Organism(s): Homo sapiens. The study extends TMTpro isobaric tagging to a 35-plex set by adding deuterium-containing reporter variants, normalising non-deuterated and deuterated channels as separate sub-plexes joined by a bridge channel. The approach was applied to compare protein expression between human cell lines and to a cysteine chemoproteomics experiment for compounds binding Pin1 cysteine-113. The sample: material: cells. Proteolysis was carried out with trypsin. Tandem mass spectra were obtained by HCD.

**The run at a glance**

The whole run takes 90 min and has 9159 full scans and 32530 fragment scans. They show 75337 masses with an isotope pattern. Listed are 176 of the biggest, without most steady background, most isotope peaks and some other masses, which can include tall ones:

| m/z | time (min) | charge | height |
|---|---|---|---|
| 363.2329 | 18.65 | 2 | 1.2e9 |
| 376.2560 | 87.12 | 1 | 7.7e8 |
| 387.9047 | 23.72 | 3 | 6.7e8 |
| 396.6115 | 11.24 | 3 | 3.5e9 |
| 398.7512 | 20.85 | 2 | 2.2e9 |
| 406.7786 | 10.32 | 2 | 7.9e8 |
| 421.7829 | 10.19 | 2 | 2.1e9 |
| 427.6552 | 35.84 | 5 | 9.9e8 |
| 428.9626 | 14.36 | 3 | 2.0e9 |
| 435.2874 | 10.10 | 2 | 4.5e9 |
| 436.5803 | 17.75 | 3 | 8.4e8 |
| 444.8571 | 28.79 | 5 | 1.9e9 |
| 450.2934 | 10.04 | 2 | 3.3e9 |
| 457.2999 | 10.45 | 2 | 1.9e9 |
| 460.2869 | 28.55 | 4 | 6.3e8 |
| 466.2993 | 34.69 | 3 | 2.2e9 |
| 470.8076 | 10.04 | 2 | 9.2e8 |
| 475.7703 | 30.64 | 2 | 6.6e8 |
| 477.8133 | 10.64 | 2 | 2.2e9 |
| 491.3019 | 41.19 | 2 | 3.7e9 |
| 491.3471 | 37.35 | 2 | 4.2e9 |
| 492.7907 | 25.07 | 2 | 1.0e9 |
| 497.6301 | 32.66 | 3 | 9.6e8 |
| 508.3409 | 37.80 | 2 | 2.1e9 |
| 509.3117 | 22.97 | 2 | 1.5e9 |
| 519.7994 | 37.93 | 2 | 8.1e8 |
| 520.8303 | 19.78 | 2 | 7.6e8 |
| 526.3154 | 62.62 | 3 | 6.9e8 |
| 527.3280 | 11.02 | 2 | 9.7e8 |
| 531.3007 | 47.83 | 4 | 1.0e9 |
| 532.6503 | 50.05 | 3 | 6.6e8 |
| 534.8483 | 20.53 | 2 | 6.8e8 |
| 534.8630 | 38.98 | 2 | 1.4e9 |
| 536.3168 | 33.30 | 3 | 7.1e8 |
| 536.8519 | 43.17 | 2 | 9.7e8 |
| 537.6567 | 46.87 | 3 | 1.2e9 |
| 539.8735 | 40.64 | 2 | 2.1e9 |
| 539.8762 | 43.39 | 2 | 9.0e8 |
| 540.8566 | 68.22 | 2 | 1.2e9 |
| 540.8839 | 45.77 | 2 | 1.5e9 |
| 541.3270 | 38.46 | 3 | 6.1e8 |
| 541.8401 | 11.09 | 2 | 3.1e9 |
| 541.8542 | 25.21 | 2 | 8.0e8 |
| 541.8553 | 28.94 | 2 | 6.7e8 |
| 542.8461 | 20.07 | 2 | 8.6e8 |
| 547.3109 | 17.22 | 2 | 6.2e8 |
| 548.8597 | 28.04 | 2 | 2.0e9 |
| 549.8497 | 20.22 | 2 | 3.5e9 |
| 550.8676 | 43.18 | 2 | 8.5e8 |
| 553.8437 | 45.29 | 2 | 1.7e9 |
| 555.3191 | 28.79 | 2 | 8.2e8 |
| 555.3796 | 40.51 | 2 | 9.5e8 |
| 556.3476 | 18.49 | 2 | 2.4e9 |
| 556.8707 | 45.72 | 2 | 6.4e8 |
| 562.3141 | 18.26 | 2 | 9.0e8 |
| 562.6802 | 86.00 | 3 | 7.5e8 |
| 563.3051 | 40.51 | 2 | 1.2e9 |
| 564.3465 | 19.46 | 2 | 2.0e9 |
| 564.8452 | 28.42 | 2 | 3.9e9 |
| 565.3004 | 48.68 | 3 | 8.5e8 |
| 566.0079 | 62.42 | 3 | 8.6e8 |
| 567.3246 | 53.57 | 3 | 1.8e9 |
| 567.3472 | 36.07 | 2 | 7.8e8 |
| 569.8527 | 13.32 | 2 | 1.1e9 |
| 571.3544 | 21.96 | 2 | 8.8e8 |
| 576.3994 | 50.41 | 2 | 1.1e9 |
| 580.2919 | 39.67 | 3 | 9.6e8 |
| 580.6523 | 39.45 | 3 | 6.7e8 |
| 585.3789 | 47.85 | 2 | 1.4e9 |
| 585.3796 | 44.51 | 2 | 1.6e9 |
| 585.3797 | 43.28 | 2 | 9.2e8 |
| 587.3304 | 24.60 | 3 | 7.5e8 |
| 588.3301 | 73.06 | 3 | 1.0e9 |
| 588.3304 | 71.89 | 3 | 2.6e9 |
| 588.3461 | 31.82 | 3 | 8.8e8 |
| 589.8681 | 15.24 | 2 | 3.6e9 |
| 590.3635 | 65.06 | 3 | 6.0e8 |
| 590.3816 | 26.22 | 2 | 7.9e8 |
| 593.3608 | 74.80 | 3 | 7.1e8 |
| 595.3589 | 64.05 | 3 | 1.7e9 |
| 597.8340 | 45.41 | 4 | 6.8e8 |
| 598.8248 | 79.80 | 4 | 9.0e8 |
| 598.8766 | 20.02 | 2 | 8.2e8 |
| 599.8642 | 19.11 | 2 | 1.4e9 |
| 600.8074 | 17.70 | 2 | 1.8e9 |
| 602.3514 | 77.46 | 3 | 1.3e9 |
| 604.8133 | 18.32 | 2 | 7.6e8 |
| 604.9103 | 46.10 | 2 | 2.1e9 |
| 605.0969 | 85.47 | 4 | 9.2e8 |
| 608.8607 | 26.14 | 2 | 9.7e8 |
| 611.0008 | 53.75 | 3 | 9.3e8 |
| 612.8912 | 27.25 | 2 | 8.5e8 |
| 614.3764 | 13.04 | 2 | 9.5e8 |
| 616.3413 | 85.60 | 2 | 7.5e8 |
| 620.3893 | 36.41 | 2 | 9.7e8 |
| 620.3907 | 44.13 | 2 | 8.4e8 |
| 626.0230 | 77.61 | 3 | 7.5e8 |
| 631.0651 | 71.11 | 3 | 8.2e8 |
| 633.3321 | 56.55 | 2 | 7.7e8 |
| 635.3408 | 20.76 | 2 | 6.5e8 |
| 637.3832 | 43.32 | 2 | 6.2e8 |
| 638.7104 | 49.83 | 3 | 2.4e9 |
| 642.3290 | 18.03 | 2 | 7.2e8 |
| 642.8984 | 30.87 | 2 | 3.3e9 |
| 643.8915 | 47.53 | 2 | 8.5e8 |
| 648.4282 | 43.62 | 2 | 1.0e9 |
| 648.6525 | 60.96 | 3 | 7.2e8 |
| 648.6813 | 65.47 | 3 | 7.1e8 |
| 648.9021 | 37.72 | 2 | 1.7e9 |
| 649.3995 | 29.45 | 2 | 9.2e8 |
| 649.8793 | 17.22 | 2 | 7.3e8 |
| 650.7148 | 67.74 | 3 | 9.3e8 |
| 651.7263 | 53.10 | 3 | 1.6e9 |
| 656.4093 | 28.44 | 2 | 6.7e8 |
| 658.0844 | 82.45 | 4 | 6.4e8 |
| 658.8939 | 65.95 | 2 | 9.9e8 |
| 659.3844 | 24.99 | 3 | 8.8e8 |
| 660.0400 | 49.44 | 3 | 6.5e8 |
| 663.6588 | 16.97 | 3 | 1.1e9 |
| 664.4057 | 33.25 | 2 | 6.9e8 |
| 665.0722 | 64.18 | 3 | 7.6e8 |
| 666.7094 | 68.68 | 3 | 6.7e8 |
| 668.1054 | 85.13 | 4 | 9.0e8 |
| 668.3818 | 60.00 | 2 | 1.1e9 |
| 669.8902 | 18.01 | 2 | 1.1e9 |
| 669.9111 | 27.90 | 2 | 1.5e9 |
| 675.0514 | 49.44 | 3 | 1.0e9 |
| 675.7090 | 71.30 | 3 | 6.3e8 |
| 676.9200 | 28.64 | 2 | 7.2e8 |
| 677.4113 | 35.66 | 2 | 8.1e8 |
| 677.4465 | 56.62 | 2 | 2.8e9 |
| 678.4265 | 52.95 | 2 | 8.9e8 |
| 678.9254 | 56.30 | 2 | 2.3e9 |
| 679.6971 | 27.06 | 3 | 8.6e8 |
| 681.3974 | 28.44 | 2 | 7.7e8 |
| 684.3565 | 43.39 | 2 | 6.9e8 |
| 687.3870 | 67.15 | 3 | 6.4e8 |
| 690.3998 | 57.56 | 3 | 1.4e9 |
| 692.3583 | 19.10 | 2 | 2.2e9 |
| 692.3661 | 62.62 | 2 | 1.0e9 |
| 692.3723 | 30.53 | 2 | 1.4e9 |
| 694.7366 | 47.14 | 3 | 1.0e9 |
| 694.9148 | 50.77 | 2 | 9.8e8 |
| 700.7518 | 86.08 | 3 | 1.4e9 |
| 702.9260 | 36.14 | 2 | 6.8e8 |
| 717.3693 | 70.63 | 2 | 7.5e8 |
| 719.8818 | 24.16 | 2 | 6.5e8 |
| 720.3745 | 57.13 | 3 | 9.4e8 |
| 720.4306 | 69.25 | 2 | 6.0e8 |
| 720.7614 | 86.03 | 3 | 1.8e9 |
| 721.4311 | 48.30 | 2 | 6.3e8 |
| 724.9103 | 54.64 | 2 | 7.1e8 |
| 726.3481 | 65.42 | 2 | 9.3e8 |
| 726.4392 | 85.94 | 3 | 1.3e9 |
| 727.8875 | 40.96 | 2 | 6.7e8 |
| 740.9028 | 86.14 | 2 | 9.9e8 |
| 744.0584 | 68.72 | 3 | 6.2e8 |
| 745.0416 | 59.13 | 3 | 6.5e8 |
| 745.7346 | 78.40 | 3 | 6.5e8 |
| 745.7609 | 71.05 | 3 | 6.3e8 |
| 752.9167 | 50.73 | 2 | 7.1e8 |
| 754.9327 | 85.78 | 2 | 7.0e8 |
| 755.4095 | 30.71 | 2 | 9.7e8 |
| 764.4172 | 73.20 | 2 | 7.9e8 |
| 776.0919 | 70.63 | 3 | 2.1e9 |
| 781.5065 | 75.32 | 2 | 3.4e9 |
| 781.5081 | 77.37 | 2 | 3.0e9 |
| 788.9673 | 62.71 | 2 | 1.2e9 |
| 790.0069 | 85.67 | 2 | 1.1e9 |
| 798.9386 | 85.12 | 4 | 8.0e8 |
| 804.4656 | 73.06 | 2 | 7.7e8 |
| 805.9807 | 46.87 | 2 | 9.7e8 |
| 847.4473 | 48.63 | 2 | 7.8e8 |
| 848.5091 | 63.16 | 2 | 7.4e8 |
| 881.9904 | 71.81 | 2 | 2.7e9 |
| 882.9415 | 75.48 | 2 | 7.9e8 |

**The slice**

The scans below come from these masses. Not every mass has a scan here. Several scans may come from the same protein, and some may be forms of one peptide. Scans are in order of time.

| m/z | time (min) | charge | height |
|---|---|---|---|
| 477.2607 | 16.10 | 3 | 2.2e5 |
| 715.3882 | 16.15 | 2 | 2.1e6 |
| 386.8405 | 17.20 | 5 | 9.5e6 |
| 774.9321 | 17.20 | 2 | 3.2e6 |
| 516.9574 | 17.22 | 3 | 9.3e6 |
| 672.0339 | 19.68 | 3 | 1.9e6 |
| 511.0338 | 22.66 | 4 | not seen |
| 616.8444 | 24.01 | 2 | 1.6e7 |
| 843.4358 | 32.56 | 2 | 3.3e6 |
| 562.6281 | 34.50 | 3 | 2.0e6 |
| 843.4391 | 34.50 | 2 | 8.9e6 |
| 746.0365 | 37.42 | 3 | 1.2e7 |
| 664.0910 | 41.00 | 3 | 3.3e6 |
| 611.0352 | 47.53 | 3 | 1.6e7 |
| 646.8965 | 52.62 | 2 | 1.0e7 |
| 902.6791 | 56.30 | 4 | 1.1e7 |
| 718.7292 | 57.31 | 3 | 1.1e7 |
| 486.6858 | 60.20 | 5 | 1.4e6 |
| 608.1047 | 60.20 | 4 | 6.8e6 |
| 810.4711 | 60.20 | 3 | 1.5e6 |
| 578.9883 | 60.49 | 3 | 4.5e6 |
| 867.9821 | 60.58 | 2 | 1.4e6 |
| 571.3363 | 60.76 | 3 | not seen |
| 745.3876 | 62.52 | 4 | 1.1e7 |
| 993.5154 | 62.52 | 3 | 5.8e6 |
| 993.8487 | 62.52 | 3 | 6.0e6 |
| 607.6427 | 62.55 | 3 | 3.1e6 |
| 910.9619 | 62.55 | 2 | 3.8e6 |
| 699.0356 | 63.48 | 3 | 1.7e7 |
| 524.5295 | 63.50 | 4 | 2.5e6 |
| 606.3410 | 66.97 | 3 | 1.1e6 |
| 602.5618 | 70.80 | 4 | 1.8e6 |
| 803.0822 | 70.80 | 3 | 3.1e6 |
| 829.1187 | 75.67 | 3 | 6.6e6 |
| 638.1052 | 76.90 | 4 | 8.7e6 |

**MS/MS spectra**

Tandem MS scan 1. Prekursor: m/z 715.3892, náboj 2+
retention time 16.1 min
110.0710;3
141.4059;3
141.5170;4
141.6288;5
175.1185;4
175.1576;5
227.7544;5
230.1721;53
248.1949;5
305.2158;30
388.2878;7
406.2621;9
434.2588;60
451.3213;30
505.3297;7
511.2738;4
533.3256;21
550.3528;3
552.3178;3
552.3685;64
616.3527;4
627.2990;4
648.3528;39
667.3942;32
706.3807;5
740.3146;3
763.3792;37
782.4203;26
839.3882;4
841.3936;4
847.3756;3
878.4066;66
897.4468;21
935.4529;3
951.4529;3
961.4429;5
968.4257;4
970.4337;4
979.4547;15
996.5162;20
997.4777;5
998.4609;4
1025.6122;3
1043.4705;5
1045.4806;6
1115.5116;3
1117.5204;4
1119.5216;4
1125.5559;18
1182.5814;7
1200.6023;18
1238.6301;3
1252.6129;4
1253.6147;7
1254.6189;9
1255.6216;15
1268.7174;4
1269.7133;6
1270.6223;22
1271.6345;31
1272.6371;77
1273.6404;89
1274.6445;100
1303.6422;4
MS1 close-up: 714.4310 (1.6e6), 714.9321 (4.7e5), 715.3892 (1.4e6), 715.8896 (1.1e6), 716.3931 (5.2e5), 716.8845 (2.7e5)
Marked peaks:
mz,ion
305.2158,cleaved tag
406.2621,a1
434.2588,b1
451.3213,y1
505.3297,a2
533.3256,b2
552.3685,y2
648.3528,b3
667.3942,y3
706.3807,parent-H2O 2+
763.3792,b4
782.4203,y4
878.4066,b5
897.4468,y5
951.4529,a6
961.4429,b6-H2O
979.4547,b6
996.5162,y6
Best candidate: [+304.2071]-EVDDDTK[+304.2071] - 99%
From: Sushi domain-containing protein 5 (SUSD5, O60279)

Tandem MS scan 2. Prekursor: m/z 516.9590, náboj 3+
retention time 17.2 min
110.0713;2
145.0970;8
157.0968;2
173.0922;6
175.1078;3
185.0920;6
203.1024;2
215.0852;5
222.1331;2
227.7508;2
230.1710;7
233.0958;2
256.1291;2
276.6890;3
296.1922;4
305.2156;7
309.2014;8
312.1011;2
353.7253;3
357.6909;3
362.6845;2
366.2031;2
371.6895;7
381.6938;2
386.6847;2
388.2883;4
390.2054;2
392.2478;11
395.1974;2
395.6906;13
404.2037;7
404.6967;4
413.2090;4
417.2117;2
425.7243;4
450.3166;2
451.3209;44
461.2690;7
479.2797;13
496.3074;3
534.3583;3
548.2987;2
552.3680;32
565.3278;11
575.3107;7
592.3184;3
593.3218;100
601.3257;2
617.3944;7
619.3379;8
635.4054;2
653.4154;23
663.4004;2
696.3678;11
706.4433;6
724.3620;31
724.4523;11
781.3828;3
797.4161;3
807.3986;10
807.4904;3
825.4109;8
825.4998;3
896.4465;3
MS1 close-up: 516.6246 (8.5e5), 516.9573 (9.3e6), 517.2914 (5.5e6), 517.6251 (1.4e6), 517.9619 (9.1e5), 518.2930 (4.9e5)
Marked peaks:
mz,ion
145.0970,int(TA-CO)
173.0922,int(TA)
175.1078,int(TT-CO)
185.0920,int(TT-H2O)
203.1024,int(TT)
215.0852,int(MT-H2O)
233.0958,int(MT)
276.6890,y2 2+
305.2156,cleaved tag
353.7253,y4-H2O 2+
392.2478,b1
451.3209,y1
461.2690,b2-H2O
479.2797,b2
534.3583,y2-H2O
552.3680,y2
565.3278,a3
575.3107,b3-H2O
593.3218,b3
635.4054,y3-H2O
653.4154,y3
696.3678,a4
706.4433,y4-H2O
724.3620,b4
724.4523,y4
797.4161,a5
807.3986,b5-H2O
807.4904,y5-H2O
825.4109,b5
825.4998,y5
896.4465,b6
Best candidate: [+304.2071]-SSNMTATTK[+304.2071] - 99%
From: Cytoskeleton-associated protein 2 (CKAP2, Q8WWK9)

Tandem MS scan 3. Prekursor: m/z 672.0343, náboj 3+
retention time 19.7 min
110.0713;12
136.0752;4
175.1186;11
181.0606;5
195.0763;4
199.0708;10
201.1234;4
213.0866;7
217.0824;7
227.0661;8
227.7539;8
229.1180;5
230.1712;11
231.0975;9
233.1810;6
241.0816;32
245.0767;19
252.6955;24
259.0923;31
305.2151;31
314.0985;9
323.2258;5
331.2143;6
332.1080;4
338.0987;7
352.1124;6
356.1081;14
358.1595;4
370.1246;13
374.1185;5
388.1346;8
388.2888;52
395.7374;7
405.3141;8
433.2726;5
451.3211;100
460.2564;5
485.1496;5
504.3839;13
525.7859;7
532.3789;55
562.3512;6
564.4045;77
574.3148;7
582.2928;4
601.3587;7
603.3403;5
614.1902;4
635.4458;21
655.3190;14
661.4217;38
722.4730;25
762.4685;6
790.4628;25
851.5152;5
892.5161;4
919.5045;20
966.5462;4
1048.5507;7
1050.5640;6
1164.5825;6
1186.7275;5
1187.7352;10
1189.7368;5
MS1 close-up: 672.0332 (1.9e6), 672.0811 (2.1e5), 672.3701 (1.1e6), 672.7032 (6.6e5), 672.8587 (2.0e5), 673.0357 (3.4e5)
Marked peaks:
mz,ion
199.0708,int(ES-H2O)
201.1234,int(VE-CO)
217.0824,int(ES)
227.0661,int(ED-H2O)
229.1180,int(VE)
231.0975,int(EE-CO)
241.0816,int(EE-H2O)
245.0767,int(ED)
259.0923,int(EE)
305.2151,cleaved tag
314.0985,int(DES-H2O)
331.2143,b3 2+
332.1080,int(DES)
356.1081,int(EED-H2O)
358.1595,int(VEE)
370.1246,int(EEE-H2O)
374.1185,int(EED)
388.1346,int(EEE)
395.7374,b4 2+
405.3141,a1
451.3211,y1
460.2564,b5 2+
504.3839,a2
532.3789,b2
564.4045,y2
582.2928,b7 2+
635.4458,y3
661.4217,b3
722.4730,y4
762.4685,a4
790.4628,b4
851.5152,y5
919.5045,b5
966.5462,y6
1048.5507,b6
Best candidate: K[+304.2071]VEEEEDESALK[+304.2071] - 98%
From: DNA replication licensing factor MCM6 (MCM6, Q14566)

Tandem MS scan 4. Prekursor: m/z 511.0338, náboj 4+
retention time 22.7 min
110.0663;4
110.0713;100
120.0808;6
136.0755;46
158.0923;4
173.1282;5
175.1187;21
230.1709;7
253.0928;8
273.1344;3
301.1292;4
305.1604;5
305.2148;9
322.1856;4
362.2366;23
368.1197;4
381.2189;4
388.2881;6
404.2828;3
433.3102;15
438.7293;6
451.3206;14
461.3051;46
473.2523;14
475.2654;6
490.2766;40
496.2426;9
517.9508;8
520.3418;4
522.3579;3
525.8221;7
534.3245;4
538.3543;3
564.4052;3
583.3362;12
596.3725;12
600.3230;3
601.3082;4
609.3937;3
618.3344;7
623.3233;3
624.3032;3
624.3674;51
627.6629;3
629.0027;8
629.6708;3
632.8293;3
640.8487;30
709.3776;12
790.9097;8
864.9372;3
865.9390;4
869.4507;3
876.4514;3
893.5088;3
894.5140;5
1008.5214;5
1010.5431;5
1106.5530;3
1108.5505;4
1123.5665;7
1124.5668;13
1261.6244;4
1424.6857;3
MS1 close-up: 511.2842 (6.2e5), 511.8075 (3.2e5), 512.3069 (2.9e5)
Marked peaks:
mz,ion
110.0713,Imm-H
120.0808,Imm-F
136.0755,Imm-Y
158.0923,y1-NH3
175.1187,y1
253.0928,int(HD)
273.1344,int(YH-CO)
301.1292,int(YH)
305.1604,y2-NH3
305.2148,cleaved tag
322.1856,y2
362.2366,b1
368.1197,int(HDD)
381.2189,b4 2+
433.3102,a2
438.7293,b5 2+
461.3051,b2
473.2523,y9 3+
475.2654,b7 3+
490.2766,y4
496.2426,b6 2+
517.9508,b8 3+
525.8221,y6 2+
583.3362,y7 2+
596.3725,a3
601.3082,y5-NH3
618.3344,y5
624.3674,b3
640.8487,y8 2+
709.3776,y9 2+
790.9097,y10 2+
876.4514,b5
Best candidate: [+304.2071]-GVYHDDK[+304.2071]QPAFR - 99%
From: Glucoside xylosyltransferase 1 (GXYLT1, Q4G148)

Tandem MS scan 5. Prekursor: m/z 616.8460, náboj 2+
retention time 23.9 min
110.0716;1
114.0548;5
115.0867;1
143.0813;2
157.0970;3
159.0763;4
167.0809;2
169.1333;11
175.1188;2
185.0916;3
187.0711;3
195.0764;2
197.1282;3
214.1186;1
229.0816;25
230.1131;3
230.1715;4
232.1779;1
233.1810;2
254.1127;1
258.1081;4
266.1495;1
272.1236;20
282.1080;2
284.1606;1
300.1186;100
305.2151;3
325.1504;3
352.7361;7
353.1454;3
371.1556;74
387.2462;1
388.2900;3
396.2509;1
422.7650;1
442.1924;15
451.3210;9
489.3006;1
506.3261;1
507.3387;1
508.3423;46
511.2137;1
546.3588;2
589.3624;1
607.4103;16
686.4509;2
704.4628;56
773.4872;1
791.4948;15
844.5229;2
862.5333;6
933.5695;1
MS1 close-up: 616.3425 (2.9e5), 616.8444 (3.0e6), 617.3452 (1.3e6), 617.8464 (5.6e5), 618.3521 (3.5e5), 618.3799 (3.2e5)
Marked peaks:
mz,ion
114.0548,b1
115.0867,int(AA-CO)
143.0813,int(AA)
157.0970,int(VG)
159.0763,int(AS)
167.0809,int(SP-H2O)
169.1333,int(PV-CO)
185.0916,int(SP)
187.0711,int(DA)
197.1282,int(PV)
214.1186,int(AAA)
229.0816,b2
230.1131,int(AAS)
258.1081,int(DAA)
266.1495,int(SPV-H2O)
272.1236,a3
282.1080,b3-H2O
284.1606,int(SPV)
300.1186,b3
305.2151,cleaved tag
353.1454,b4-H2O
371.1556,b4
387.2462,y5-H2O 2+
396.2509,y5 2+
422.7650,y6-H2O 2+
442.1924,b5
451.3210,y1
508.3423,y2
511.2137,b6-H2O
607.4103,y3
686.4509,y4-H2O
704.4628,y4
773.4872,y5-H2O
791.4948,y5
844.5229,y6-H2O
862.5333,y6
933.5695,y7
Best candidate: [+42.0106]-ADAAASPVGK[+304.2071] - 99%
From: Lysine-specific demethylase 3B (KDM3B, Q7LBC6)

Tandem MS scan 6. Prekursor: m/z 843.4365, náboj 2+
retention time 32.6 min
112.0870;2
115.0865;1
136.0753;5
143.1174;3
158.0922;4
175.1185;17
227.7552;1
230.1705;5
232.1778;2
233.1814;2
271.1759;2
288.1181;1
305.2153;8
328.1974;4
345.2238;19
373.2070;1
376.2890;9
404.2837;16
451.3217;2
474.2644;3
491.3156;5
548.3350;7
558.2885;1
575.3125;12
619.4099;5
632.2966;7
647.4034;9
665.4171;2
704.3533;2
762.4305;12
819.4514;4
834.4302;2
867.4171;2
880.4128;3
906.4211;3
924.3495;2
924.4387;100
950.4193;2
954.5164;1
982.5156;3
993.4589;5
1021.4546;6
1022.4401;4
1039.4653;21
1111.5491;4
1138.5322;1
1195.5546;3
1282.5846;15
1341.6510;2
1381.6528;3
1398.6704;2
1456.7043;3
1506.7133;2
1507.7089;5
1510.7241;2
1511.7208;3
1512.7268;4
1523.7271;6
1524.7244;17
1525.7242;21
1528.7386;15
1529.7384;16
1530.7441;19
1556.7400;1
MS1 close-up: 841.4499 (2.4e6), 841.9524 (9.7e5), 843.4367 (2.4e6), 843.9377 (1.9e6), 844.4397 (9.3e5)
Marked peaks:
mz,ion
112.0870,Imm-R-NH3
136.0753,Imm-Y
158.0922,y1-NH3
175.1185,y1
271.1759,y2-NH3
288.1181,int(TEG)
305.2153,cleaved tag
328.1974,y3-NH3
345.2238,y3
376.2890,a1
404.2837,b1
474.2644,y4
491.3156,b2
548.3350,b3
558.2885,y5-NH3
575.3125,y5
619.4099,a4
647.4034,b4
704.3533,y6
762.4305,b5
819.4514,b6
834.4302,parent-H2O 2+
867.4171,y7
906.4211,y8-H2O
924.4387,y8
954.5164,a7
982.5156,b7
1021.4546,y9-H2O
1022.4401,y9-NH3
1039.4653,y9
1111.5491,b8
1138.5322,y10
1195.5546,y11
1282.5846,y12
1341.6510,b10
1398.6704,b11
Best candidate: [+304.2071]-VSGVDGYETEGIR - 99%
From: DNA replication licensing factor MCM6 (MCM6, Q14566)

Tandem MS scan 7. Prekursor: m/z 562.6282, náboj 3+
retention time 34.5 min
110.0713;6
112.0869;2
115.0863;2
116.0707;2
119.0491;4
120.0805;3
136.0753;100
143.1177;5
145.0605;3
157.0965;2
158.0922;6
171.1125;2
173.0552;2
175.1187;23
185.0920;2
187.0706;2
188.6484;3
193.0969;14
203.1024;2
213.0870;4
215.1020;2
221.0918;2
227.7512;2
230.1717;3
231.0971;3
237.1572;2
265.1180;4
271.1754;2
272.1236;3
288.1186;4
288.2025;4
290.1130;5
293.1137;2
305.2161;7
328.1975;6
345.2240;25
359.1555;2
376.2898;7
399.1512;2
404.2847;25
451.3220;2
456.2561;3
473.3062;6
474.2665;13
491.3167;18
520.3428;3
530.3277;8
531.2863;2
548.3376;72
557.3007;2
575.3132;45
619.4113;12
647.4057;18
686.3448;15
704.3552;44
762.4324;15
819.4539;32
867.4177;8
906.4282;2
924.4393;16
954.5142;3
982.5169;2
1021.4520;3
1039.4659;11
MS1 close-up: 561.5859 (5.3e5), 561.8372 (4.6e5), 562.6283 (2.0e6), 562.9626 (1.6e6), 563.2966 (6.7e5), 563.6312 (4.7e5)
The same neutral mass as scan 6, in a different charge state, but 2 min later. Shared peaks include scan 6's y1, y3, y4, y5, y6, y7, y8 and y9.
Marked peaks:
mz,ion
112.0869,Imm-R-NH3
136.0753,Imm-Y
143.1177,int(GI-CO)
145.0605,int(SG)
157.0965,int(GV)
158.0922,y1-NH3
171.1125,int(GI)
173.0552,int(DG)
175.1187,y1
187.0706,int(EG)
193.0969,int(GY-CO)
203.1024,int(ET-CO)
213.0870,int(ET-H2O)
215.1020,int(VD)
221.0918,int(GY)
231.0971,int(ET)
265.1180,int(YE-CO)
271.1754,y2-NH3
272.1236,int(GVD)
288.1186,int(TEG)
288.2025,y2
293.1137,int(YE)
305.2161,cleaved tag
328.1975,y3-NH3
345.2240,y3
359.1555,int(SGVD)
376.2898,a1
404.2847,b1
456.2561,y4-H2O
473.3062,b2-H2O
474.2665,y4
491.3167,b2
520.3428,a3
530.3277,b3-H2O
548.3376,b3
557.3007,y5-H2O
575.3132,y5
619.4113,a4
647.4057,b4
686.3448,y6-H2O
704.3552,y6
762.4324,b5
819.4539,b6
867.4177,y7
906.4282,y8-H2O
924.4393,y8
954.5142,a7
982.5169,b7
1021.4520,y9-H2O
1039.4659,y9
Best candidate: [+304.2071]-VSGVDGYETEGIR - 99%
From: DNA replication licensing factor MCM6 (MCM6, Q14566)

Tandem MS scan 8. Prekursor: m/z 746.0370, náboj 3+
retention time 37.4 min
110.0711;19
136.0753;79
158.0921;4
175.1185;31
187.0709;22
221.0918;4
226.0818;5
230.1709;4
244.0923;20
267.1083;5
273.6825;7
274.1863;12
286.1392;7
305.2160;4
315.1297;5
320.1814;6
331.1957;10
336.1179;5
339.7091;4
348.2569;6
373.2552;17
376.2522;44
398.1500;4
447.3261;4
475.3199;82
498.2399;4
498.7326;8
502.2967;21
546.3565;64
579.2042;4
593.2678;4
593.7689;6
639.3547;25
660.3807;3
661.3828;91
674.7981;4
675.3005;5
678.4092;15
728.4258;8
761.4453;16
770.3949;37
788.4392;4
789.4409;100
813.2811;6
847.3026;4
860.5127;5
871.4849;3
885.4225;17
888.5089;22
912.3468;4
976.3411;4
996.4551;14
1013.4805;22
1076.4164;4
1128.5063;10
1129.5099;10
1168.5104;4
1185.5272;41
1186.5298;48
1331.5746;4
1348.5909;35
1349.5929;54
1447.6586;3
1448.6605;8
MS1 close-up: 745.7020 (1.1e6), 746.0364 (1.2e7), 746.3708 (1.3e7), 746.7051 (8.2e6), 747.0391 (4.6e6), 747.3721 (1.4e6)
Marked peaks:
mz,ion
110.0711,Imm-H
136.0753,Imm-Y
158.0921,y1-NH3
175.1185,y1
187.0709,int(AD)
221.0918,int(YG)
244.0923,int(DQ)
267.1083,int(HE)
274.1863,y2
286.1392,int(VAD)
305.2160,cleaved tag
315.1297,int(ADQ)
320.1814,y5 2+
336.1179,int(YGD)
348.2569,a1
373.2552,y3
376.2522,b1
398.1500,int(MHE)
447.3261,a2
475.3199,b2
498.2399,y8-H2O 2+
498.7326,y8-NH3 2+
502.2967,y4
546.3565,b3
593.2678,y10 2+
639.3547,y5
661.3828,b4
674.7981,y11 2+
675.3005,y11 2+ isotope
761.4453,a5
770.3949,y6
789.4409,b5
860.5127,a6
871.4849,b6-NH3
885.4225,y7
888.5089,b6
996.4551,y8-NH3
1013.4805,y8
1128.5063,y9
1129.5099,y9 isotope
1168.5104,y10-NH3
1185.5272,y10
1186.5298,y10 isotope
1331.5746,y11-NH3
1348.5909,y11
1349.5929,y11 isotope
1447.6586,y12
Best candidate: [+304.2071]-AVADQVYGDQDMHEVVR - 99%
From: OTU domain-containing protein 5 (OTUD5, Q96G74)

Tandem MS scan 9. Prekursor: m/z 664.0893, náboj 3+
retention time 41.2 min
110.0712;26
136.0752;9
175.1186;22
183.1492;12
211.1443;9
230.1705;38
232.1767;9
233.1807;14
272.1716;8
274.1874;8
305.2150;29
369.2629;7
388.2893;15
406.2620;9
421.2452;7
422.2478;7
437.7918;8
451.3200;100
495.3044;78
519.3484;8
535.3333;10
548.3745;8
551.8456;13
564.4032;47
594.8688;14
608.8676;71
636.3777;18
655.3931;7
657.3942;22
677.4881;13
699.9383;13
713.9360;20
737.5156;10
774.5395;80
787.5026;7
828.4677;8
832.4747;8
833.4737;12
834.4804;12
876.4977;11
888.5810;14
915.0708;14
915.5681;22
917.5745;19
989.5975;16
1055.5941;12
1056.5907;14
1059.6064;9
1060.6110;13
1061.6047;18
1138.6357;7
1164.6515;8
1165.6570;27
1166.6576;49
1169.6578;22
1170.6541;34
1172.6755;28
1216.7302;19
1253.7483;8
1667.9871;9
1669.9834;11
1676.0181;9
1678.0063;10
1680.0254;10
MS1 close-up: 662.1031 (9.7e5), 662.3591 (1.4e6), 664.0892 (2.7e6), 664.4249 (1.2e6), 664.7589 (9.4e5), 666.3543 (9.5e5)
Marked peaks:
mz,ion
110.0712,Imm-H
183.1492,int(PL-CO)
211.1443,int(PL)
305.2150,cleaved tag
369.2629,b1 2+
437.7918,b2 2+
451.3200,y1
495.3044,b3 2+
551.8456,b4 2+
564.4032,y2
608.8676,b5 2+
657.3942,b6 2+
677.4881,y3
713.9360,b7 2+
737.5156,b1
774.5395,y4
888.5810,y5
989.5975,b3
1216.7302,b5
1253.7483,y8
Best candidate: [+304.2071]-K[+304.2071]HDLNPLIK[+304.2071] - 99%
From: Cation-independent mannose-6-phosphate receptor (IGF2R, P11717)

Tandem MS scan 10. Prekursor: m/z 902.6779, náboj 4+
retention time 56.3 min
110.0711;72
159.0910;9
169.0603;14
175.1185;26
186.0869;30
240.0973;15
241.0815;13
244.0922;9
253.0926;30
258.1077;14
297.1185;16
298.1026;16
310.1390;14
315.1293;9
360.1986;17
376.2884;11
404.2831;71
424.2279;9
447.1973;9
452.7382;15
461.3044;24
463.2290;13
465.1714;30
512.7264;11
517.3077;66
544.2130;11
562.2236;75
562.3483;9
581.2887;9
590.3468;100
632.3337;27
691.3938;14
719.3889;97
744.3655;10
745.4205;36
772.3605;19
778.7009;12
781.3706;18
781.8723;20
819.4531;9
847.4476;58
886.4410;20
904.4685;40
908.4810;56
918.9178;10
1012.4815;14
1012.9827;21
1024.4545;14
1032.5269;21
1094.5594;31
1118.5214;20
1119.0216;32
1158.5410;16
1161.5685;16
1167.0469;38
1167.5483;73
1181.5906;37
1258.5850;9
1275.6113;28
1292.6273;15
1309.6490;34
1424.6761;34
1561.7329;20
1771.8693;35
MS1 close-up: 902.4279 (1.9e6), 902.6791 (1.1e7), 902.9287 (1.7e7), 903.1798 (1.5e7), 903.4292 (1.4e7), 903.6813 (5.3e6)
Marked peaks:
mz,ion
110.0711,Imm-H
159.0910,Imm-W
175.1185,y1
186.0869,int(QG)
240.0973,int(EQ-H2O)
244.0922,int(EN)
253.0926,int(DH)
258.1077,int(EQ)
297.1185,int(EQG-H2O)
310.1390,int(PPD)
315.1293,int(EQG)
376.2884,a1
404.2831,b1
447.1973,int(PPDH)
461.3044,b2
463.2290,int(WYL)
465.1714,int(PDHD)
517.3077,y4
562.2236,int(PPDHD)
562.3483,a3
590.3468,b3
632.3337,y5
691.3938,a4
719.3889,b4
745.4205,y6
772.3605,y12-H2O 2+
781.3706,y12 2+
781.8723,y12 2+ isotope
819.4531,a5
847.4476,b5
886.4410,y14 2+
904.4685,b6
908.4810,y7
918.9178,b14 2+
1012.4815,y16 2+
1012.9827,y16 2+ isotope
1032.5269,b7
1094.5594,y8
1118.5214,y18 2+
1119.0216,y18 2+ isotope
1158.5410,y19-NH3 2+
1161.5685,b8
1167.0469,y19 2+
1167.5483,y19 2+ isotope
1181.5906,y9
1258.5850,b9-NH3
1275.6113,b9
1292.6273,y10-NH3
1309.6490,y10
1424.6761,y11
1561.7329,y12
1771.8693,y14
Best candidate: [+304.2071]-VGEEQGQENPPDHDPIHDQSWYLDQTLR - 99%
From: Lysine-specific demethylase 3B (KDM3B, Q7LBC6)

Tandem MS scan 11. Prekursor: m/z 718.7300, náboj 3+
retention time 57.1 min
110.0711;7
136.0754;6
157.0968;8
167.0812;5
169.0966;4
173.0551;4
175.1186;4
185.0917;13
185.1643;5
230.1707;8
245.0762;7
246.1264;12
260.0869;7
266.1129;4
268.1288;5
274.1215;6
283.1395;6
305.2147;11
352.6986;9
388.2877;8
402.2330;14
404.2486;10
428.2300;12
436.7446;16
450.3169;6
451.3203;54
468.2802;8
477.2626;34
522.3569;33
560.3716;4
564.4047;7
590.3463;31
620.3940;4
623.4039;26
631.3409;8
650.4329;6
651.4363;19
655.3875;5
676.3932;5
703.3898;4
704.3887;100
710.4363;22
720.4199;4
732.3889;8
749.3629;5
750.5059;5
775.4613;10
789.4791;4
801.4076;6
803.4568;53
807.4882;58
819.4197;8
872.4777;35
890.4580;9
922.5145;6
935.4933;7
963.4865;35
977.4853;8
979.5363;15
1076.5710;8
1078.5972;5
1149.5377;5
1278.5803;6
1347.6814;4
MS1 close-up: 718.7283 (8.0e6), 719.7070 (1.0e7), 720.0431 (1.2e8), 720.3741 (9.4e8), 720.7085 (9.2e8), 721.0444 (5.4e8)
Marked peaks:
mz,ion
157.0968,int(VG)
167.0812,int(PS-H2O)
173.0551,int(GD)
185.0917,int(PS)
246.1264,int(C[+57.0215]I-CO)
274.1215,int(C[+57.0215]I)
305.2147,cleaved tag
404.2486,y5 2+
451.3203,y1
477.2626,b2
522.3569,y2
590.3463,b3
623.4039,y3
676.3932,a4
704.3887,b4
710.4363,y4
775.4613,a5
789.4791,y5-H2O
803.4568,b5
807.4882,y5
922.5145,y6
935.4933,a6
963.4865,b6
979.5363,y7
1076.5710,b7
1078.5972,y8
1347.6814,b10
Best candidate: [+304.2071]-GDINVC[+57.0215]IVGDPSTAK[+304.2071] - 99%
From: DNA replication licensing factor MCM6 (MCM6, Q14566)

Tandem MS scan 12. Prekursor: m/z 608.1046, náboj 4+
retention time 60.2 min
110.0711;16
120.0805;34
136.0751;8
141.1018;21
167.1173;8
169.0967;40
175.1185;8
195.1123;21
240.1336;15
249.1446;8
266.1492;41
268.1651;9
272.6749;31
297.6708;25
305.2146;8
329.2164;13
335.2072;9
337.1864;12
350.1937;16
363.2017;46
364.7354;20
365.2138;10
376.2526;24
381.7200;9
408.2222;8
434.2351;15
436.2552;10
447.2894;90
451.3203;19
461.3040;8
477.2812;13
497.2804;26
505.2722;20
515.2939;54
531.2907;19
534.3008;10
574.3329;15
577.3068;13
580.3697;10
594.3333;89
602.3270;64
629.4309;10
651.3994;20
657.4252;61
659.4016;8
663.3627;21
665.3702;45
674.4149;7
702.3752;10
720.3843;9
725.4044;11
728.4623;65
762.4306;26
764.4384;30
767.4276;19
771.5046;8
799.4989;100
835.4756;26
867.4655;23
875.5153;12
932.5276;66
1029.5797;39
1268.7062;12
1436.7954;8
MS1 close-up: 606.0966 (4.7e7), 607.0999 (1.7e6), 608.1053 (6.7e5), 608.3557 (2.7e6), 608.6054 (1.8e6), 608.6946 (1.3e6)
Marked peaks:
mz,ion
141.1018,int(AP-CO)
167.1173,int(PP-CO)
169.0967,int(AP)
175.1185,y1
195.1123,int(PP)
240.1336,int(AAP)
249.1446,y5 2+
266.1492,int(APP)
268.1651,int(PAV)
297.6708,y6 2+
305.2146,cleaved tag
337.1864,int(AAPP)
363.2017,int(APPP)
376.2526,b1
408.2222,int(PAPAA)
434.2351,int(PPAPA)
436.2552,int(PPAVA)
447.2894,b2
497.2804,y5
505.2722,int(PPAPAA)
515.2939,y11 2+
531.2907,int(PPPAPA)
577.3068,y6-NH3
594.3333,y6
629.4309,a4
657.4252,b4
665.3702,y7
728.4623,b5
764.4384,y8
767.4276,y17 2+
771.5046,a6
799.4989,b6
835.4756,y9
932.5276,y10
1029.5797,y11
1268.7062,y14
1436.7954,y16
Best candidate: [+304.2071]-AAPLAAPPPAPAAPPAVAPPAGPR - 99%
From: Sterile alpha motif domain-containing protein 1 (SAMD1, Q6SPF0)

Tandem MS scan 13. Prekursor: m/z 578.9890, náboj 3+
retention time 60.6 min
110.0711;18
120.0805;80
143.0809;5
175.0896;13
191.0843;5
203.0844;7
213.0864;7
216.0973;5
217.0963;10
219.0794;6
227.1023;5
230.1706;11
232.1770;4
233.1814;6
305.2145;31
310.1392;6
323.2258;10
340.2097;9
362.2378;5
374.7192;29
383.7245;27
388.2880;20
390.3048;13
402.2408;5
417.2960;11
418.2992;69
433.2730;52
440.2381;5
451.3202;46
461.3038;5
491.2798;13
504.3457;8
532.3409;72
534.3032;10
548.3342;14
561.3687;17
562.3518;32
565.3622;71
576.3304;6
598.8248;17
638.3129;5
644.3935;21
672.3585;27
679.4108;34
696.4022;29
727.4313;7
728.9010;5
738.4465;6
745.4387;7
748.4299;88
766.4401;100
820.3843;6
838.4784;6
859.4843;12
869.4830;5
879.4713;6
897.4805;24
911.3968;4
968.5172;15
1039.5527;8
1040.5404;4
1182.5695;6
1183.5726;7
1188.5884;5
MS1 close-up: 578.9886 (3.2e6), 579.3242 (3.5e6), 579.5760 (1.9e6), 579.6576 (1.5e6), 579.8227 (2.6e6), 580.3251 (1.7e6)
Marked peaks:
mz,ion
120.0805,Imm-F
143.0809,int(AA)
175.0896,int(MA-CO)
191.0843,int(SM-CO)
203.0844,int(MA)
219.0794,int(SM)
305.2145,cleaved tag
433.2730,b1
451.3202,y1
504.3457,a2
532.3409,b2
548.3342,y2-NH3
565.3622,y2
679.4108,b3
696.4022,y3
738.4465,a4
748.4299,b4-H2O
766.4401,b4
838.4784,y5
869.4830,a5
879.4713,b5-H2O
897.4805,b5
968.5172,b6
1039.5527,b7
Best candidate: [+304.2071]-QVFSMAAMNK[+304.2071] - 99%
From: Sterile alpha motif domain-containing protein 1 (SAMD1, Q6SPF0)

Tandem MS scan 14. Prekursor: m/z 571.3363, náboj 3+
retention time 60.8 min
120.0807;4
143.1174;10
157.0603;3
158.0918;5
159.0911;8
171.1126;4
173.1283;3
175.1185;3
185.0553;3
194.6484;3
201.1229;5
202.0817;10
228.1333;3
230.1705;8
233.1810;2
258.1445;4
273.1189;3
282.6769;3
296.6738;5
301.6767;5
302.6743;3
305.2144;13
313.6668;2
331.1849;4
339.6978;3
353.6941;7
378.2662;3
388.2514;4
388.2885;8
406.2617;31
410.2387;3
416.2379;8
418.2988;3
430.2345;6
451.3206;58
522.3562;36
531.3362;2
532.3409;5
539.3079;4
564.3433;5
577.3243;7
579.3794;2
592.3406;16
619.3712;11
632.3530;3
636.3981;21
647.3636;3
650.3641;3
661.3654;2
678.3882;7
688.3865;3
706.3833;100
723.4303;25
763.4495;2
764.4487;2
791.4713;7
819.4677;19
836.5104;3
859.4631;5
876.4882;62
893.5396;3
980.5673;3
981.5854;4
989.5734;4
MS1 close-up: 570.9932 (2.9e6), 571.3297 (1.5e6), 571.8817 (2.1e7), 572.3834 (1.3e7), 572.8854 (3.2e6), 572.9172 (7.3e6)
Marked peaks:
mz,ion
143.1174,int(LG-CO)
159.0911,Imm-W
171.1126,int(LG)
173.1283,int(LS-CO)
201.1229,int(LS)
202.0817,int(SN)
228.1333,int(NL)
258.1445,int(GLS)
273.1189,int(SNA)
305.2144,cleaved tag
378.2662,a1
406.2617,b1
451.3206,y1
522.3562,y2
564.3433,a2
592.3406,b2
619.3712,y3-NH3
636.3981,y3
678.3882,a3
706.3833,b3
723.4303,y4
791.4713,a4
819.4677,b4
836.5104,y5
859.4631,b5-NH3
876.4882,b5
893.5396,y6
989.5734,b6
Best candidate: [+304.2071]-TWNLGLSNAK[+304.2071] - 99%
From: Cation-independent mannose-6-phosphate receptor (IGF2R, P11717)

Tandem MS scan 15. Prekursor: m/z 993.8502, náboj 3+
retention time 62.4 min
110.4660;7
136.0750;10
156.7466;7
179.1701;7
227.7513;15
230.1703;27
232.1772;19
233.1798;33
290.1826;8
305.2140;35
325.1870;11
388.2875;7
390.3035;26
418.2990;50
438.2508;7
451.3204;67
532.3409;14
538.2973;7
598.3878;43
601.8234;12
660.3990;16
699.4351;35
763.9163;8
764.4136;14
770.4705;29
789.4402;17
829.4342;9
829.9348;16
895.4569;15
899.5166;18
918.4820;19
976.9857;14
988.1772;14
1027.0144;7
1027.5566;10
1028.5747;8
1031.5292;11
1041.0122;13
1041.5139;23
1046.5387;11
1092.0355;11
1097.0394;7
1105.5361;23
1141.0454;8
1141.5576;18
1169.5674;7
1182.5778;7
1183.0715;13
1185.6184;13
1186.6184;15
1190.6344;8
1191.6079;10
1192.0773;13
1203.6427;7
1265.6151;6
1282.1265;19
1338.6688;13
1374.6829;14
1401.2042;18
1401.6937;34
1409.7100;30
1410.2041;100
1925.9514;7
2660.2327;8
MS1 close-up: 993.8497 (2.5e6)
Marked peaks:
mz,ion
136.0750,Imm-Y
305.2140,cleaved tag
390.3035,a1
418.2990,b1
451.3204,y1
532.3409,b2
598.3878,y2
601.8234,b7 2+
660.3990,b3
699.4351,y3
764.4136,b10 2+
770.4705,y4
789.4402,b4
829.9348,b11 2+
895.4569,b12 2+
899.5166,y5
918.4820,b5
976.9857,b13 2+
988.1772,parent-NH3 3+
1027.5566,y6
1031.5292,y14 2+
1041.0122,b14 2+
1041.5139,b14 2+ isotope
1046.5387,b6
1105.5361,b15 2+
1141.0454,b16 2+
1182.5778,b17-H2O 2+
1183.0715,b17-NH3 2+
1185.6184,b7-NH3
1186.6184,b7-NH3 isotope
1190.6344,y7
Best candidate: [+304.2071]-INQEEQRPVQ[+0.9840]MMYQEATFK[+304.2071] - 70% or [+304.2071]-INQEEQRPVQMMYQ[+0.9840]EATFK[+304.2071] - 5%
These differ only in where the modification sits.
From: Serpin B9 (SERPINB9, P50453), if the peptide is right

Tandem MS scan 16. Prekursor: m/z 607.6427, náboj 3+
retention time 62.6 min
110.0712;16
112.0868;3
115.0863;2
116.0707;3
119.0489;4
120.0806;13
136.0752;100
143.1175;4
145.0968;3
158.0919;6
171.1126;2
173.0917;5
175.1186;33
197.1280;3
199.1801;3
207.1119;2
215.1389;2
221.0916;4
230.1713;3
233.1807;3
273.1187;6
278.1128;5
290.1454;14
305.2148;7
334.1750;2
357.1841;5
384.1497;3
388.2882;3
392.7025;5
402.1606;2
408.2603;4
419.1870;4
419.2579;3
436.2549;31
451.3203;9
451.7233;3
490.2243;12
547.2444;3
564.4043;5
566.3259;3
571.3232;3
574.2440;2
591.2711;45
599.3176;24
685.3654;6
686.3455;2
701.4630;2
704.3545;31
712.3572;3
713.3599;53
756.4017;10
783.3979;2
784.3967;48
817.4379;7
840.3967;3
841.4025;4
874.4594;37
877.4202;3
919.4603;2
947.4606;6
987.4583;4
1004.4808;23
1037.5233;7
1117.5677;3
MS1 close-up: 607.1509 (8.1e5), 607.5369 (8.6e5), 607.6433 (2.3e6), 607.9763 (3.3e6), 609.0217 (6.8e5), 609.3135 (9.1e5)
Marked peaks:
mz,ion
112.0868,Imm-R-NH3
136.0752,Imm-Y
143.1175,int(GL-CO)
145.0968,int(TA-CO)
158.0919,y1-NH3
171.1126,int(GL)
173.0917,int(TA)
175.1186,y1
197.1280,int(IT-H2O)
215.1389,int(IT)
221.0916,int(YG)
273.1187,y2-NH3
278.1128,int(YN)
290.1454,y2
305.2148,cleaved tag
334.1750,int(YGL)
402.1606,y3-NH3
408.2603,a1
419.1870,y3
436.2549,b1
490.2243,y4
571.3232,a2
574.2440,y5-NH3
591.2711,y5
599.3176,b2
685.3654,a3
686.3455,y6-H2O
704.3545,y6
713.3599,b3
756.4017,a4
784.3967,b4
817.4379,y7
874.4594,y8
919.4603,a5
947.4606,b5
987.4583,b6-NH3
1004.4808,b6
1037.5233,y9
1117.5677,b7
Best candidate: [+304.2071]-MYNAYGLITAEDR - 99%
From: Lysine-specific demethylase 3B (KDM3B, Q7LBC6)

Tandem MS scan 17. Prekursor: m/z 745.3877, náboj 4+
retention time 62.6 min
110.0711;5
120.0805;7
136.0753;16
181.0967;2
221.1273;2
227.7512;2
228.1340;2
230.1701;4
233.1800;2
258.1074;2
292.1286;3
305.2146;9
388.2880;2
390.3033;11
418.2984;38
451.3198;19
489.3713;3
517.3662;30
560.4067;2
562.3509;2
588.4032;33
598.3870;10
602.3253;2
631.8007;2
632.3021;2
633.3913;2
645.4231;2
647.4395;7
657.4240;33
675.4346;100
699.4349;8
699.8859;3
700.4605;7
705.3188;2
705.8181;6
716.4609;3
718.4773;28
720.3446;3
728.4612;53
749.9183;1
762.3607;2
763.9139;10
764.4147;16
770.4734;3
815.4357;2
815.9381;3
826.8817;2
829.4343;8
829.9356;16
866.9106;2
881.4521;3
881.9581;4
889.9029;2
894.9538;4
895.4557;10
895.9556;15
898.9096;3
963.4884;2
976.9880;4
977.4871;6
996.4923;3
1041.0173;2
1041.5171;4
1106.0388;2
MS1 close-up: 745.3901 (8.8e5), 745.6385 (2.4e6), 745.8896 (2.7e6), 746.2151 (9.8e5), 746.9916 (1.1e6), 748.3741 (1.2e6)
Marked peaks:
mz,ion
120.0805,Imm-F
136.0753,Imm-Y
305.2146,cleaved tag
390.3033,a1
418.2984,b1
451.3198,y1
598.3870,y2
699.4349,y3
699.8859,b9 2+
763.9139,b10 2+
764.4147,b10 2+ isotope
770.4734,y4
829.4343,b11 2+
894.9538,b12 2+
Best candidate: [+304.2071]-INQEEQRPVQMMYQEATFK[+304.2071] - 99%
From: Serpin B9 (SERPINB9, P50453)

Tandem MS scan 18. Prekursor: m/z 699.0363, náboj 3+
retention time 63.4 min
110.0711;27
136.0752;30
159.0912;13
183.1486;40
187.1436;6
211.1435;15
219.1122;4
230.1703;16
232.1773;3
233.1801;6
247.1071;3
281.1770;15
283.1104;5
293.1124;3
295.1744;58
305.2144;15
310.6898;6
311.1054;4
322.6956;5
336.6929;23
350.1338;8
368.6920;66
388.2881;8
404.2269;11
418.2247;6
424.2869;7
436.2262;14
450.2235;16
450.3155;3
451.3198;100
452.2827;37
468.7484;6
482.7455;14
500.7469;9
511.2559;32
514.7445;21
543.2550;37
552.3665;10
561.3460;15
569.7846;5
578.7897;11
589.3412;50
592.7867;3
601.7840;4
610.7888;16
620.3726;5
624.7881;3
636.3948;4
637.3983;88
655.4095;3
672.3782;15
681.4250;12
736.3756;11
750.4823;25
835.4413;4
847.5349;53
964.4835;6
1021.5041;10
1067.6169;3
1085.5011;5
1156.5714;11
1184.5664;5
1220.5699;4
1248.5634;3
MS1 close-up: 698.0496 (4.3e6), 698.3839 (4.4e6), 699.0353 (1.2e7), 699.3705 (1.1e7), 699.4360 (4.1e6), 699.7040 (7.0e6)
Marked peaks:
mz,ion
110.0711,Imm-H
136.0752,Imm-Y
159.0912,Imm-W
183.1486,int(PL-CO)
211.1435,int(PL)
283.1104,int(M[+15.9949]Y-CO)
293.1124,int(YE)
295.1744,b2 2+
305.2144,cleaved tag
310.6898,y2-NH3 2+
311.1054,int(M[+15.9949]Y)
350.1338,int(YEG)
368.6920,b3 2+
424.2869,a1
450.2235,b4 2+
451.3198,y1
452.2827,b1
514.7445,b5 2+
543.2550,b6 2+
561.3460,a2
589.3412,b2
620.3726,y2-NH3
624.7881,b7 2+
637.3983,y2
672.3782,b3-CH4SO
736.3756,b3
750.4823,y3
835.4413,b4-CH4SO
847.5349,y4
964.4835,b5-CH4SO
1021.5041,b6-CH4SO
1067.6169,y6
1085.5011,b6
1184.5664,b7-CH4SO
1220.5699,a7
1248.5634,b7
Best candidate: [+304.2071]-FHM[+15.9949]YEGYPLWK[+304.2071] - 99%
From: Purine nucleoside phosphorylase (PNP, P00491)

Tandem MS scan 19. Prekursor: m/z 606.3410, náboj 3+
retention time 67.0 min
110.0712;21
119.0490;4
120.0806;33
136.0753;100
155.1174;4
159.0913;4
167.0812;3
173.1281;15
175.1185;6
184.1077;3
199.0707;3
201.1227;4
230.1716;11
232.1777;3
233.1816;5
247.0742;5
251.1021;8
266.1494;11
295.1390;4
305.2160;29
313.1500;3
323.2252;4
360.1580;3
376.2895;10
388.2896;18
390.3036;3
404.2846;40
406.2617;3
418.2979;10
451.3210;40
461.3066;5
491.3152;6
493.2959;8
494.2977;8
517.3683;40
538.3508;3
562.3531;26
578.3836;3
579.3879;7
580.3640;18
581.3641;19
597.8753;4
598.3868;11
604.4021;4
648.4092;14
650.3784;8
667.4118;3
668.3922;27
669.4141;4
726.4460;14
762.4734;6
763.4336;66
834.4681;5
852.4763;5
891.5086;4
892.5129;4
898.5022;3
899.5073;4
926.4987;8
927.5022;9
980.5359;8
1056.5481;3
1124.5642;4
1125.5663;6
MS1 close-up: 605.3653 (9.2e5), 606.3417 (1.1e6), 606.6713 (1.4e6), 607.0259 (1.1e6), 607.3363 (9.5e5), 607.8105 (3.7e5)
Marked peaks:
mz,ion
136.0753,Imm-Y
199.0707,int(ES[-18.0106])
247.0742,int(MD)
305.2160,cleaved tag
360.1580,int(IMD)
376.2895,a1
404.2846,b1
451.3210,y1
517.3683,b2
562.3531,y2-H2O
580.3640,y2
648.4092,b3
762.4734,y4
763.4336,b4
891.5086,y5
898.5022,a5
899.5073,a5 isotope
926.4987,b5
927.5022,b5 isotope
1124.5642,b7
Best candidate: [+304.2071]-VIMDYES[-18.0106]LEK[+304.2071] - 80% or [+304.2071]-VIMDYE[-18.0106]SLEK[+304.2071] - 5%
These differ only in where the modification sits.
From: Purine nucleoside phosphorylase (PNP, P00491)

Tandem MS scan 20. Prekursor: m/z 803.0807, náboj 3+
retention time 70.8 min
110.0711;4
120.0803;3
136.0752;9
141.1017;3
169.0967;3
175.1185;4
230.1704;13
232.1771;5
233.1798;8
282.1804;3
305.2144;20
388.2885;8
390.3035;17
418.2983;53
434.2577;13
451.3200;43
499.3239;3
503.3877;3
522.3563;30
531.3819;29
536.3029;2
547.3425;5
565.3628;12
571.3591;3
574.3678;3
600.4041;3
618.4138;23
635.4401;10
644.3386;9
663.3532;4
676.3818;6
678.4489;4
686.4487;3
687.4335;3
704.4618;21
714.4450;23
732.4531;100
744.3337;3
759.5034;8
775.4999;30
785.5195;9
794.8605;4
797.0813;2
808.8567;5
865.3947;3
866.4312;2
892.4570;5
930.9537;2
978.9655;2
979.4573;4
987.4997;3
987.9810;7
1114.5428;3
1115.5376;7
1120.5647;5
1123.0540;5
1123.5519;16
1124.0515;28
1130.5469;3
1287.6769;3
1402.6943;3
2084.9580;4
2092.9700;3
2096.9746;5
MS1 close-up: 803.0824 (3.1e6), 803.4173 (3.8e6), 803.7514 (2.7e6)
Marked peaks:
mz,ion
305.2144,cleaved tag
434.2577,b1
451.3200,y1
536.3029,y6 2+
547.3425,b2
565.3628,y2
644.3386,y8 2+
676.3818,b3
678.4489,y3
797.0813,parent-H2O 3+
866.4312,y12 2+
892.4570,b5
930.9537,y13 2+
987.4997,y14 2+
1120.5647,b7
1287.6769,y8
1402.6943,y9
Best candidate: [+304.2071]-EIESEIDSEEELINK[+304.2071] with a sodium ion in place of a proton (+21.982 Da) (unlocalised) - 90%
From: DNA replication licensing factor MCM6 (MCM6, Q14566)

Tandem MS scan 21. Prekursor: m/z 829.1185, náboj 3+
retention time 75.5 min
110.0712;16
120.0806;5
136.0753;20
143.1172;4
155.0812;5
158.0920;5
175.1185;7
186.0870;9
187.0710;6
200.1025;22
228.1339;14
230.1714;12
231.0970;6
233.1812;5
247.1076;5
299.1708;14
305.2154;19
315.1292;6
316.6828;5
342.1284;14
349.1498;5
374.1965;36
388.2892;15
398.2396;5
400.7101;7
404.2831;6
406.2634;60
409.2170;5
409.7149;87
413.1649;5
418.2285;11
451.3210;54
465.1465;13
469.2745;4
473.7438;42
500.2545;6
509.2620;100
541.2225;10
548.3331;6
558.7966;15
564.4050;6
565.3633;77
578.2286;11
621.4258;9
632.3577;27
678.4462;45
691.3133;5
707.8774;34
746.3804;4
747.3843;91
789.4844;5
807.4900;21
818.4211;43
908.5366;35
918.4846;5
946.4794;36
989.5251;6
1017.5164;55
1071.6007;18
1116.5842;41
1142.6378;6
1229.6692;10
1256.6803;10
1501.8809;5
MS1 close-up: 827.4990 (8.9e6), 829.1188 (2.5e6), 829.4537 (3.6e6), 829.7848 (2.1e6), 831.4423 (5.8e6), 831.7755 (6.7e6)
Marked peaks:
mz,ion
136.0753,Imm-Y
158.0920,int(NA-CO)
186.0870,int(NA)
187.0710,int(DA)
200.1025,int(AQ)
228.1339,int(IN)
231.0970,int(TE)
299.1708,int(QAV)
305.2154,cleaved tag
315.1292,int(DAQ)
342.1284,int(PED)
349.1498,int(NAY)
398.2396,int(AVIN)
406.2634,b1
413.1649,int(PEDA)
451.3210,y1
541.2225,int(PEDAQ)
548.3331,y2-NH3
565.3633,y2
632.3577,b3
678.4462,y3
747.3843,b4
789.4844,y4-H2O
807.4900,y4
818.4211,b5
908.5366,y5
918.4846,a6
946.4794,b6
989.5251,a7
1017.5164,b7
1071.6007,y6
1116.5842,b8
1142.6378,y7
1229.6692,b9
1256.6803,y8
Best candidate: [+304.2071]-TPEDAQAVINAYTEINK[+304.2071] - 99%
From: La-related protein 7 (LARP7, Q4G0J3)

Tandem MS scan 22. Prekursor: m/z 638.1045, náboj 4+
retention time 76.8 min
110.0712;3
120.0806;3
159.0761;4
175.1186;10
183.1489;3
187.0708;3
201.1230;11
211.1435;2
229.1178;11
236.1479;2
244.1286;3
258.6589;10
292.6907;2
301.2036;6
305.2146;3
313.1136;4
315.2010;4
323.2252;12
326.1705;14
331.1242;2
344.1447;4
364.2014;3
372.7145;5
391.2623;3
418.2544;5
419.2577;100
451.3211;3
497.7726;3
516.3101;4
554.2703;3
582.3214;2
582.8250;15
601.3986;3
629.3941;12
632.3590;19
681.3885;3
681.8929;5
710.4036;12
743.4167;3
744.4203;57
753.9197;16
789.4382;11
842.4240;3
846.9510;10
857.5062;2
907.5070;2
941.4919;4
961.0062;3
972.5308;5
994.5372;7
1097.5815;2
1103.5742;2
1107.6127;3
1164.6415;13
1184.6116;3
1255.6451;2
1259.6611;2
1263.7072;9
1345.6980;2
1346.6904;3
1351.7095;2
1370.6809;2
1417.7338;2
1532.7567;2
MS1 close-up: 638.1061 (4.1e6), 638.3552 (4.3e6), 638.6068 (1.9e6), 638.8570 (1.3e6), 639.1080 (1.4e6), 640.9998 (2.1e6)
Marked peaks:
mz,ion
110.0712,Imm-H
120.0806,Imm-F
183.1489,int(LP-CO)
201.1230,int(DL-CO)
211.1435,int(LP)
229.1178,int(DL)
305.2146,cleaved tag
313.1136,int(NSQ[+0.9840]-H2O)
326.1705,int(LPD)
331.1242,int(NSQ[+0.9840])
391.2623,a2
419.2577,b2
451.3211,y1
601.3986,a4
629.3941,b4
744.4203,b5
846.9510,y11 2+
857.5062,b6
961.0062,y13 2+
1107.6127,y6
Best candidate: [+304.2071]-GGLPDLVVWNSQ[+0.9840]SRHFK[+304.2071] - 20% or [+304.2071]-GGLPDLVVWN[+0.9840]SQSRHFK[+304.2071] - 10%
These differ only in where the modification sits.
From: Fanconi-associated nuclease 1 (FAN1, Q9Y2M0), if the peptide is right

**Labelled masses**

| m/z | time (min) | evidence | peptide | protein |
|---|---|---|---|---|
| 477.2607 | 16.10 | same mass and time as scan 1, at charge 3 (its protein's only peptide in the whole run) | [+304.2071]-EVDDDTK[+304.2071] | SUSD5 (rests on one peptide) |
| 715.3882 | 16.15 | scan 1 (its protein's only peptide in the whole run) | [+304.2071]-EVDDDTK[+304.2071] | SUSD5 (rests on one peptide) |
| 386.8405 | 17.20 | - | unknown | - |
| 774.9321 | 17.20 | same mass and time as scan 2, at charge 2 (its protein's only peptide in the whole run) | [+304.2071]-SSNMTATTK[+304.2071] | CKAP2 (rests on one peptide) |
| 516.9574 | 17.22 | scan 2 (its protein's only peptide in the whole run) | [+304.2071]-SSNMTATTK[+304.2071] | CKAP2 (rests on one peptide) |
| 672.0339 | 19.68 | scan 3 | K[+304.2071]VEEEEDESALK[+304.2071] | MCM6 |
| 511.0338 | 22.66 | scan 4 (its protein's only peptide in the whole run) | [+304.2071]-GVYHDDK[+304.2071]QPAFR | GXYLT1 (rests on one peptide) |
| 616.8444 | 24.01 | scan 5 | [+42.0106]-ADAAASPVGK[+304.2071] | KDM3B |
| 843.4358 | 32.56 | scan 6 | [+304.2071]-VSGVDGYETEGIR | MCM6 |
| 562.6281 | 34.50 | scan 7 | [+304.2071]-VSGVDGYETEGIR | MCM6 |
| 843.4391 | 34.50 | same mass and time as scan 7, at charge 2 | [+304.2071]-VSGVDGYETEGIR | MCM6 |
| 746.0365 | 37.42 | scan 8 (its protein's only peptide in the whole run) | [+304.2071]-AVADQVYGDQDMHEVVR | OTUD5 (rests on one peptide) |
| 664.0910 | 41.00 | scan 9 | [+304.2071]-K[+304.2071]HDLNPLIK[+304.2071] | IGF2R |
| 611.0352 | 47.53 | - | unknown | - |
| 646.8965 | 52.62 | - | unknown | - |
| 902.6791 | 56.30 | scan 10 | [+304.2071]-VGEEQGQENPPDHDPIHDQSWYLDQTLR | KDM3B |
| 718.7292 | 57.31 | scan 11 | [+304.2071]-GDINVC[+57.0215]IVGDPSTAK[+304.2071] | MCM6 |
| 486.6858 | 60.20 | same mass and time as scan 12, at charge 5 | [+304.2071]-AAPLAAPPPAPAAPPAVAPPAGPR | SAMD1 |
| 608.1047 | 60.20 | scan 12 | [+304.2071]-AAPLAAPPPAPAAPPAVAPPAGPR | SAMD1 |
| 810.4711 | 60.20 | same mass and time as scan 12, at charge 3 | [+304.2071]-AAPLAAPPPAPAAPPAVAPPAGPR | SAMD1 |
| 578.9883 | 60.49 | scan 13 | [+304.2071]-QVFSMAAMNK[+304.2071] | SAMD1 |
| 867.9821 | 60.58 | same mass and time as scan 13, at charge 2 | [+304.2071]-QVFSMAAMNK[+304.2071] | SAMD1 |
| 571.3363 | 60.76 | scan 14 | [+304.2071]-TWNLGLSNAK[+304.2071] | IGF2R |
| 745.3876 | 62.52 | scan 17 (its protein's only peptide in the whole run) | [+304.2071]-INQEEQRPVQMMYQEATFK[+304.2071] | SERPINB9 (rests on one peptide) |
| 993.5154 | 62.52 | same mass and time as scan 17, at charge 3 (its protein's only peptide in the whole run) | [+304.2071]-INQEEQRPVQMMYQEATFK[+304.2071] | SERPINB9 (rests on one peptide) |
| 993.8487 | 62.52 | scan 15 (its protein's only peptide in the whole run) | [+304.2071]-INQEEQRPVQ[+0.9840]MMYQEATFK[+304.2071] (uncertain) | SERPINB9, if the peptide is right (rests on one peptide) |
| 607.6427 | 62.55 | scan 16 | [+304.2071]-MYNAYGLITAEDR | KDM3B |
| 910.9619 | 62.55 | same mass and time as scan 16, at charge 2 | [+304.2071]-MYNAYGLITAEDR | KDM3B |
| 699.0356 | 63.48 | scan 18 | [+304.2071]-FHM[+15.9949]YEGYPLWK[+304.2071] | PNP |
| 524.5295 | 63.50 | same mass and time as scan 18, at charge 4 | [+304.2071]-FHM[+15.9949]YEGYPLWK[+304.2071] | PNP |
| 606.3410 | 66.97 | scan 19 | [+304.2071]-VIMDYES[-18.0106]LEK[+304.2071] (site uncertain) | PNP |
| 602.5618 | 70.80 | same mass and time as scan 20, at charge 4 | [+304.2071]-EIESEIDSEEELINK[+304.2071] plus a sodium ion in place of a proton (+21.982 Da), site not determined | MCM6 |
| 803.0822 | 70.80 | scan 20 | [+304.2071]-EIESEIDSEEELINK[+304.2071], carrying a sodium ion in place of a proton (+21.982 Da) at an undetermined site | MCM6 |
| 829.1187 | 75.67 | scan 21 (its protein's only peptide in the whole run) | [+304.2071]-TPEDAQAVINAYTEINK[+304.2071] | LARP7 (rests on one peptide) |
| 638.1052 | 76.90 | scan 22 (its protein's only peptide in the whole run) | [+304.2071]-GGLPDLVVWNSQ[+0.9840]SRHFK[+304.2071] (only a guess) | FAN1, if the peptide is right (rests on one peptide) |

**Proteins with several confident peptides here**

- Scans 3, 6, 7, 11 and 20: 4 peptides of DNA replication licensing factor MCM6 (MCM6, Q14566). These scans cover residues 270-282, 388-402, 733-744 and 755-769 of its 821 residues.
- Scans 5, 10 and 16: 3 peptides of Lysine-specific demethylase 3B (KDM3B, Q7LBC6). These scans cover residues 2-11, 1540-1552 and 1632-1659 of its 1761 residues.
- Scans 9 and 14: 2 peptides of Cation-independent mannose-6-phosphate receptor (IGF2R, P11717). These scans cover residues 183-191 and 688-697 of its 2491 residues.
- Scans 12 and 13: 2 peptides of Sterile alpha motif domain-containing protein 1 (SAMD1, Q6SPF0). These scans cover residues 174-197 and 403-412 of its 538 residues.
- Scans 18 and 19: 2 peptides of Purine nucleoside phosphorylase (PNP, P00491). These scans cover residues 85-95 and 245-254 of its 289 residues.